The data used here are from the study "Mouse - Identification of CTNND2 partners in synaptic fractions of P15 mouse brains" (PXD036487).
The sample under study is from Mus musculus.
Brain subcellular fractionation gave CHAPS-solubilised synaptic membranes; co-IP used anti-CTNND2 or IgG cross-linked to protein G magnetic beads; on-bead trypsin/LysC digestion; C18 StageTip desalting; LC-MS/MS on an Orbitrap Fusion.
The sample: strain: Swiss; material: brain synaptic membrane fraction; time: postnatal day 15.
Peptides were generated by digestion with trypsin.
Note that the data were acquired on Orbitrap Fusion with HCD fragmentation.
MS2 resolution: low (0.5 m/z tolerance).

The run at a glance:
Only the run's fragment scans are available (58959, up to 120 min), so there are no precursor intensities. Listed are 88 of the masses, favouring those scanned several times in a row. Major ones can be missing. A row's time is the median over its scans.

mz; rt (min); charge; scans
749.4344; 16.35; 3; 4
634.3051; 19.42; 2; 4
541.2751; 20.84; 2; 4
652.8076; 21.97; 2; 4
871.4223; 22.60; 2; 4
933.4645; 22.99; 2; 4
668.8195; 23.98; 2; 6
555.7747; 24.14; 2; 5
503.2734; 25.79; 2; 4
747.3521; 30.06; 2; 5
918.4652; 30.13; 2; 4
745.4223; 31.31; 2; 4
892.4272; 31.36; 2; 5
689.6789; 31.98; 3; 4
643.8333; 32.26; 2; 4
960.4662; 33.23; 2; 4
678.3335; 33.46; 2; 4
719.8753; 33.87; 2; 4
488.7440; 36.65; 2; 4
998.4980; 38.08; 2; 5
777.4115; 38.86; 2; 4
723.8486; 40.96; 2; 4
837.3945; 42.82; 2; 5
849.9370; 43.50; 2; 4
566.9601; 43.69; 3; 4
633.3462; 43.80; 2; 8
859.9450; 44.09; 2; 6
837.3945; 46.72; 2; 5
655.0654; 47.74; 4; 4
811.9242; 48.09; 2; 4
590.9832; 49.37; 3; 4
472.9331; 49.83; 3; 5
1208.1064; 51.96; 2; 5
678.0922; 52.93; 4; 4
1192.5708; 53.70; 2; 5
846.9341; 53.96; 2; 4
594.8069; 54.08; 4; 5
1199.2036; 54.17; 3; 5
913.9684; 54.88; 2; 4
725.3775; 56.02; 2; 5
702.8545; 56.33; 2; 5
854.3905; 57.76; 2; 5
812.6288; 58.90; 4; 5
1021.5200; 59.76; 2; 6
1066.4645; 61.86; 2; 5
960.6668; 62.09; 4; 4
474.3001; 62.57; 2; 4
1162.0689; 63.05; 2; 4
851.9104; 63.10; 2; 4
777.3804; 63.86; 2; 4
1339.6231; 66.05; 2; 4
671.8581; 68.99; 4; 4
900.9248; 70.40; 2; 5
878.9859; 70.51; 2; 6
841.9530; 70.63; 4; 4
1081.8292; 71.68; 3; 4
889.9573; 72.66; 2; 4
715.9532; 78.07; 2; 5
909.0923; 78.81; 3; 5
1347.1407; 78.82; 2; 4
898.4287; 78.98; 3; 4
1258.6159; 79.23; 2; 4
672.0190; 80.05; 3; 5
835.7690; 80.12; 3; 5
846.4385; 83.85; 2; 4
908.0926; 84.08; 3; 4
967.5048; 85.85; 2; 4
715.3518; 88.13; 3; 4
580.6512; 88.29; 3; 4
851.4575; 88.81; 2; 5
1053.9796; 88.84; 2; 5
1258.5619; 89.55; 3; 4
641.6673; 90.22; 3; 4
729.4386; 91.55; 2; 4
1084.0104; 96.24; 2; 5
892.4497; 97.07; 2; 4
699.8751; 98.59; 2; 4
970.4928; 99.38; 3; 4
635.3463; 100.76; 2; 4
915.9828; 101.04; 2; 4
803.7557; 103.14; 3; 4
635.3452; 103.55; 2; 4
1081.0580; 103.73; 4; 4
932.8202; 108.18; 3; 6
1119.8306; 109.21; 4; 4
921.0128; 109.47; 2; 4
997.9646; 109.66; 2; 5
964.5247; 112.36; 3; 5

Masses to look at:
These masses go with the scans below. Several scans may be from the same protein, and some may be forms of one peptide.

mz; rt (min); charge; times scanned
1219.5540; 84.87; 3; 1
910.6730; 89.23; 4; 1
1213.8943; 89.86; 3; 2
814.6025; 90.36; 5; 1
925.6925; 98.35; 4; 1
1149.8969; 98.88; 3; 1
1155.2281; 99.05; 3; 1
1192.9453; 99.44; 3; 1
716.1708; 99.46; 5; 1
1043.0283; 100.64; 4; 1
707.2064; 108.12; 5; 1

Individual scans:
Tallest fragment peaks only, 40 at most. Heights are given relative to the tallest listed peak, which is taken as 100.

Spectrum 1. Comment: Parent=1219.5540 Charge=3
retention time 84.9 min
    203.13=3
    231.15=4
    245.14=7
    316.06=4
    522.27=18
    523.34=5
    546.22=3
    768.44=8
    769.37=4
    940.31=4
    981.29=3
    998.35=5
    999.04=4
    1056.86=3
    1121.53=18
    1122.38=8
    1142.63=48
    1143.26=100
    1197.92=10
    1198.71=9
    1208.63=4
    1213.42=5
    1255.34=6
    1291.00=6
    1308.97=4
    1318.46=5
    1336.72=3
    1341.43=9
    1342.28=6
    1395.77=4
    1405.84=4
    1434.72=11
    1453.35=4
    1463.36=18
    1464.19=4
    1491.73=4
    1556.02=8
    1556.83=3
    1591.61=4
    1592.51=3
Peak assignments: 203.13 a2, 231.15 b2, 522.27 y4, 523.34 y4 isotope, 546.22 b5, 999.04 y18^2, 1056.86 y19^2, 1143.26 y31^3, 1197.92 y22^2, 1291.00 y24^2, 1341.43 y25^2, 1453.35 b27^2, 1463.36 y27^2, 1591.61 y29^2
Sequence: TEPM(+15.99)AWNETADLGLDIGAQGEALGYRQ(+0.98)DDPSYR (unlikely, 35%) / TEPM(+15.99)AWNETADLGLDIGAQ(+0.98)GEALGYRQDDPSYR (unlikely, 30%) / TEPM(+15.99)AWN(+0.98)ETADLGLDIGAQGEALGYRQDDPSYR (unlikely, 15%) / something else (unlikely, 20%)
The peaks do not settle the modification site.

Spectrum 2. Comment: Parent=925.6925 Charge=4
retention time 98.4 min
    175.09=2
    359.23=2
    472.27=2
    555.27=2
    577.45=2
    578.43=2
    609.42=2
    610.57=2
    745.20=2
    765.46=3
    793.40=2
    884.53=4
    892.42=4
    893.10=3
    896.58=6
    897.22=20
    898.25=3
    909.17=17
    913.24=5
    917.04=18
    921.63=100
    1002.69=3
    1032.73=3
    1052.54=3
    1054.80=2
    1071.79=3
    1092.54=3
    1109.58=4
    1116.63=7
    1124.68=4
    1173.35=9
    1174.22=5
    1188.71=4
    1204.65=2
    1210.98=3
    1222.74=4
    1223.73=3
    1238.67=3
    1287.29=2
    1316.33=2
Peak assignments: 175.09 y1, 359.23 y3, 472.27 y4, 609.42 y5, 884.53 b24-H3PO4^3, 917.04 b24^3, 1054.80 y10, 1124.68 b19^2, 1204.65 b11-H3PO4, 1222.74 y12-H2O, 1223.73 y12-H2O isotope
Sequence: RTS(+79.97)MGGTQQQFVEGVRM(+15.99)EEIVEGCTGALHILAR (unlikely, 35%) / RT(+79.97)SMGGTQQQFVEGVRM(+15.99)EEIVEGCTGALHILAR (unlikely, 20%) / RTSMGGT(+79.97)QQQFVEGVRM(+15.99)EEIVEGCTGALHILAR (unlikely, 15%) / RTS(+79.97)M(+15.99)GGTQQQFVEGVRMEEIVEGCTGALHILAR (unlikely, 15%) / something else (unlikely, 15%)
The peaks do not settle the modification site.

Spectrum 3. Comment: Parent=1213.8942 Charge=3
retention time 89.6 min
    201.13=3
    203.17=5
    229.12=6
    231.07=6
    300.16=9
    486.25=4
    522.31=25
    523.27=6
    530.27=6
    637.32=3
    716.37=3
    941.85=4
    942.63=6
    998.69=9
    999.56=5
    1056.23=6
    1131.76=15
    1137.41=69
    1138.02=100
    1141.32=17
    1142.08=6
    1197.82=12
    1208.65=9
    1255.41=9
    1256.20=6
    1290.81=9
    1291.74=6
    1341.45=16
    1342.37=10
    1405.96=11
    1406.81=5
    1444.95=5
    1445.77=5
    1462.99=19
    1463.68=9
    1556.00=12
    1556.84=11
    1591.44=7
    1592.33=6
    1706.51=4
Peak assignments: 203.17 a2, 231.07 b2, 300.16 a3, 522.31 y4, 523.27 y4 isotope, 530.27 b5, 637.32 y5, 716.37 b6, 941.85 y17^2, 998.69 y18^2 or b19-H2O^2, 1056.23 y19^2, 1137.41 y31^3, 1141.32 y21^2, 1197.82 y22^2, 1255.41 y23^2, 1290.81 y24^2, 1341.45 y25^2 or b12-H2O, 1405.96 y26^2, 1444.95 b27^2, 1462.99 y27^2, 1556.00 y28^2, 1591.44 y29^2
Sequence: TEPMAWNETADLGLDIGAQGEALGYRQDDPSYR (confident, 99%)

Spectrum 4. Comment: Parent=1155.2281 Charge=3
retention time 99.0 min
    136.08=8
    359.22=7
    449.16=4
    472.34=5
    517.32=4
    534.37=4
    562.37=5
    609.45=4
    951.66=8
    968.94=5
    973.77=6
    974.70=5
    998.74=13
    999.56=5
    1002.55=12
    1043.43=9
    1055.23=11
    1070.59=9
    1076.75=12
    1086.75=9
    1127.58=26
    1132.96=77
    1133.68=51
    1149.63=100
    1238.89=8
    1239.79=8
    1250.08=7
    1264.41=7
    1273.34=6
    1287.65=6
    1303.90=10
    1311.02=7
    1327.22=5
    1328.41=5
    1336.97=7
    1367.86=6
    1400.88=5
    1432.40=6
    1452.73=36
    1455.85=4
Peak assignments: 472.34 y4, 517.32 b6-H2O, 609.45 y5, 951.66 y9, 998.74 y18-H2O^2, 1076.75 y20-H2O^2, 1086.75 y30-H2O^3, 1273.34 y23^2, 1327.22 b25-H2O^2, 1328.41 y24-H2O^2, 1336.97 y24^2, 1452.73 y14
Sequence: TSMGGTQQQFVEGVRM(+15.99)EEIVEGCTGALHILAR (likely, 70%) / TSM(+15.99)GGTQQQFVEGVRMEEIVEGCTGALHILAR (unlikely, 10%) / TSMGGTQQQFVEGVRMEEIVEGCTGALH(+15.99)ILAR (unlikely, 5%)
The peaks do not settle the modification site.

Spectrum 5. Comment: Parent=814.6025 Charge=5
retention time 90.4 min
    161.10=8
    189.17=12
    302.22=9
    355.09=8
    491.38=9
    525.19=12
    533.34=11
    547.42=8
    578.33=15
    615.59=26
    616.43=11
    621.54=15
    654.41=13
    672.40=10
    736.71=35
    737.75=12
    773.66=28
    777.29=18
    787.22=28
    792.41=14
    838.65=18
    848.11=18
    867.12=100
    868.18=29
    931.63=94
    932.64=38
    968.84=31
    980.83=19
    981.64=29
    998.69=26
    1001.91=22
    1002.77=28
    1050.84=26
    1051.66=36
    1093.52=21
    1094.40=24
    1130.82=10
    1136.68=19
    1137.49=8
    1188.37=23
Peak assignments: 161.10 a2, 189.17 b2 or b4^2, 525.19 y4, 547.42 y9^2, 654.41 y18^3, 672.40 y11^2, 736.71 y13^2, 838.65 y15^2, 867.12 y16^2 or y7, 931.63 y17^2, 968.84 y26^3, 980.83 y18^2, 998.69 b18^2, 1001.91 y27^3, 1050.84 y28^3, 1093.52 y9
Sequence: TSMGGTQQQFVEGVRMEEIVEGCTGALHILARDVHNR (confident, 99%)

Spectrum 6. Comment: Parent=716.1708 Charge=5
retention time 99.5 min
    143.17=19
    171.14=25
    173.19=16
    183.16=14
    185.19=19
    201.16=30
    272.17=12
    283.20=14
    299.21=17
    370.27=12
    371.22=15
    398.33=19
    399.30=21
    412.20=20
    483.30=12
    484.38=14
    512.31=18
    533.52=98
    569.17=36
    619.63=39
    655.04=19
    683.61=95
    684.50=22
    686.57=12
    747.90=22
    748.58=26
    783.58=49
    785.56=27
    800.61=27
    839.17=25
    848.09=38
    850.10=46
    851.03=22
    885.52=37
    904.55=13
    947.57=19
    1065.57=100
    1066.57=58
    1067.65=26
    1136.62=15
Peak assignments: 143.17 a2, 171.14 b2, 299.21 b4, 370.27 a5, 398.33 b5, 399.30 y3, 483.30 a6, 512.31 y4, 533.52 y9^2, 569.17 y10^2, 619.63 y11^2, 655.04 y12^2, 683.61 y13^2, 747.90 y14^2, 783.58 y15^2, 785.56 b16^2, 848.09 y16^2, 850.10 b17^2, 885.52 b18^2, 904.55 y17^2, 1065.57 y9, 1066.57 y9 isotope, 1136.62 y10
Sequence: VAAGVLCELAQDKEAAEAIEAEGATAPLTELLHSR (confident, 99%)

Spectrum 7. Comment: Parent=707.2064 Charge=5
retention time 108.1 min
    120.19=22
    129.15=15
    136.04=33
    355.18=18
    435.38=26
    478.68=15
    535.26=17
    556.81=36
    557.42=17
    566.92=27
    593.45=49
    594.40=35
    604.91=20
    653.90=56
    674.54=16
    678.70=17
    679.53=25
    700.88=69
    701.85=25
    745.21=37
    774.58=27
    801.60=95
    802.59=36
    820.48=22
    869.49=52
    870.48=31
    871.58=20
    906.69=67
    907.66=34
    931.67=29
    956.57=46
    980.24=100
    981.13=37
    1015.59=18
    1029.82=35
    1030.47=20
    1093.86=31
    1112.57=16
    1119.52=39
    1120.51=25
Peak assignments: 120.19 Imm-F, 136.04 Imm-Y, 435.38 y7^2, 478.68 y8^2, 604.91 b16^3, 653.90 b17^3, 745.21 b13^2, 801.60 b14^2, 869.49 y7, 870.48 y7 isotope, 906.69 b16^2, 956.57 y8, 980.24 b17^2, 1029.82 b18^2, 1093.86 b19^2, 1119.52 y9, 1120.51 y9 isotope
Sequence: DVHNRIVIRGLNTIPLFVQLLYSPIENIQR as its M+1 isotope (probable, 90%)

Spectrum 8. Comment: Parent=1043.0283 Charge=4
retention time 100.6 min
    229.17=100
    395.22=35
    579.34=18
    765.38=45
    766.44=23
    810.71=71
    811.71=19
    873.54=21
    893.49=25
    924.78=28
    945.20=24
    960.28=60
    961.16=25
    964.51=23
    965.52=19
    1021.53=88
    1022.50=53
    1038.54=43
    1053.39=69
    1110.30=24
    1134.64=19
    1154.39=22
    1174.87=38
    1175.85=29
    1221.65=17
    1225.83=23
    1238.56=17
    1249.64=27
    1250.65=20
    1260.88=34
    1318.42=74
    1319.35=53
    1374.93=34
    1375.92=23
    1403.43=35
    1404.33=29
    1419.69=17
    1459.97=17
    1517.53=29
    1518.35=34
Peak assignments: 395.22 y3, 579.34 y5, 765.38 y7, 766.44 y7 isotope, 810.71 b14^2, 893.49 y8, 924.78 b16^2, 960.28 b17^2, 964.51 y9, 1021.53 y10, 1022.50 y10 isotope, 1053.39 b18^2, 1110.30 b19^2, 1134.64 y11, 1174.87 b20^2, 1249.64 y12, 1250.65 y12 isotope, 1260.88 b22^2, 1318.42 b23^2, 1374.93 b24^2, 1403.43 b25^2, 1419.69 y14, 1459.97 b26^2, 1517.53 b27^2
Sequence: RLSVELTSSLFRTEPMAWNETADLGLDIGAQGEALGYR as its M+2 isotope (probable, 95%)

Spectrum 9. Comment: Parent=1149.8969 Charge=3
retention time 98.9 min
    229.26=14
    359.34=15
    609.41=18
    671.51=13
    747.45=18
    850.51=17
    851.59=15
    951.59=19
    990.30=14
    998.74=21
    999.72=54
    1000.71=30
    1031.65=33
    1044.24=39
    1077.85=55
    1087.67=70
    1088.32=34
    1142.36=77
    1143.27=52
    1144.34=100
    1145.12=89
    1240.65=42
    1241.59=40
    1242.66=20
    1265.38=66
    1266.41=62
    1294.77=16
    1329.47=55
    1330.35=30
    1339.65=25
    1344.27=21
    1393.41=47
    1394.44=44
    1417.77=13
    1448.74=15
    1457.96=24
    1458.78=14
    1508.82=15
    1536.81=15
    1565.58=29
Peak assignments: 229.26 y2-NH3, 359.34 y3, 609.41 y5, 850.51 y8, 951.59 y9, 998.74 b18^2, 999.72 y18^2, 1077.85 y20^2, 1087.67 y30^3, 1142.36 y21^2, 1144.34 p-H2O^3, 1240.65 y12, 1241.59 y12 isotope, 1265.38 y23^2, 1294.77 b12, 1329.47 y24^2, 1339.65 y13, 1393.41 y25^2
Sequence: TSMGGTQQQFVEGVRMEEIVEGCTGALHILAR (probable, 90%)

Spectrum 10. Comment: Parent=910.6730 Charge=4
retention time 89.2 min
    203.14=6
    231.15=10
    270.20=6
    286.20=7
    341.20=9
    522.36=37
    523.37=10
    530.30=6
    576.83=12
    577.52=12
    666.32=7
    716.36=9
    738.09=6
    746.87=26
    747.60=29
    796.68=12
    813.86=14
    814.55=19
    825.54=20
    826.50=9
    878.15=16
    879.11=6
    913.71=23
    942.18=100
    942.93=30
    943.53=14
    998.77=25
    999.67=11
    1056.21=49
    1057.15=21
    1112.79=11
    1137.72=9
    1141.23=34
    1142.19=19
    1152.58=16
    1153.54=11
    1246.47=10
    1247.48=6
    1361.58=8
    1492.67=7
The same neutral mass as scan 3, at another charge and at about the same time. Shared peaks include scan 3's b2, b5, b6, y4, y17^2, y19^2 and y21^2.
Peak assignments: 203.14 a2, 231.15 b2, 522.36 y4, 523.37 y4 isotope, 530.30 b5, 666.32 y18^3, 716.36 b6, 813.86 y14^2, 878.15 y15^2, 913.71 y16^2, 942.18 y17^2, 943.53 b18^2, 998.77 y18^2 or b19-H2O^2, 1056.21 y19^2, 1112.79 y20^2, 1141.23 y21^2, 1246.47 b11, 1247.48 b11 isotope
Sequence: TEPMAWNETADLGLDIGAQGEALGYRQDDPSYR (probable, 90%)

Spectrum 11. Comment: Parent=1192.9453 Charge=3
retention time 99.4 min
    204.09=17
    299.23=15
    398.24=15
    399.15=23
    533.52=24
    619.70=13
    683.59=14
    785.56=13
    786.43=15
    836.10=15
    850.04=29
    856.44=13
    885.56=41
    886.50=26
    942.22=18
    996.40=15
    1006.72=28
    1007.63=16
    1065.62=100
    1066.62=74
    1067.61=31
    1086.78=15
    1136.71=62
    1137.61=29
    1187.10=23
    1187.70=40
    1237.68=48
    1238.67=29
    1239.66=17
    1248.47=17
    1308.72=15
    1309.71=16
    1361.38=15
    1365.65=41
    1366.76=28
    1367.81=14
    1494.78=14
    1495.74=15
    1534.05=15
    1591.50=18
The same neutral mass as scan 6, in a different charge state and at about the same time. Recurring here: scan 6's b17^2, b18^2, y3, y9, y9^2, y10, y11^2 and y13^2.
Peak assignments: 299.23 b4, 398.24 b5, 399.15 y3, 533.52 y9^2, 619.70 y11^2, 683.59 y13^2, 785.56 b16^2, 850.04 b17^2, 856.44 b9, 885.56 b18^2, 942.22 b19^2, 1006.72 b20^2, 1065.62 y9, 1066.62 y9 isotope, 1136.71 y10, 1137.61 y10 isotope, 1187.10 p-H2O^3, 1237.68 y11, 1238.67 y11 isotope, 1308.72 y12, 1361.38 y26^2, 1365.65 y13, 1366.76 y13 isotope, 1494.78 y14, 1495.74 y14 isotope, 1534.05 y29^2
Sequence: VAAGVLCELAQDKEAAEAIEAEGATAPLTELLHSR (confident, 99%)

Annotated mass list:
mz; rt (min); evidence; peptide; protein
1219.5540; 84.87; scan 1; TEPM(+15.99)AWNETADLGLDIGAQGEALGYRQ(+0.98)DDPSYR (only a guess); Ctnnb1, if the peptide is right
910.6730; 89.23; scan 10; TEPMAWNETADLGLDIGAQGEALGYRQDDPSYR; Ctnnb1
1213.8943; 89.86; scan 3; TEPMAWNETADLGLDIGAQGEALGYRQDDPSYR; Ctnnb1
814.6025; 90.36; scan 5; TSMGGTQQQFVEGVRMEEIVEGCTGALHILARDVHNR; Ctnnb1
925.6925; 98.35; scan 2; RTS(+79.97)MGGTQQQFVEGVRM(+15.99)EEIVEGCTGALHILAR (only a guess); Ctnnb1, if the peptide is right
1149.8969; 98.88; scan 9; TSMGGTQQQFVEGVRMEEIVEGCTGALHILAR; Ctnnb1
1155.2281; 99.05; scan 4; TSMGGTQQQFVEGVRM(+15.99)EEIVEGCTGALHILAR (site uncertain); Ctnnb1
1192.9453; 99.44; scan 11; VAAGVLCELAQDKEAAEAIEAEGATAPLTELLHSR; Ctnnb1
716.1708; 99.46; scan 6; VAAGVLCELAQDKEAAEAIEAEGATAPLTELLHSR; Ctnnb1
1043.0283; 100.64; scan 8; RLSVELTSSLFRTEPMAWNETADLGLDIGAQGEALGYR as its M+2 isotope; Ctnnb1
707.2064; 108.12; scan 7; DVHNRIVIRGLNTIPLFVQLLYSPIENIQR as its M+1 isotope; Ctnnb1

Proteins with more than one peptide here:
- Scans 3, 4, 5, 6, 7, 8, 9, 10 and 11: 6 peptides of Catenin beta-1 (Ctnnb1, Q02248). These scans cover residues 551-647 and 673-717 of its 781 residues. Scans 1 and 2 may belong here too.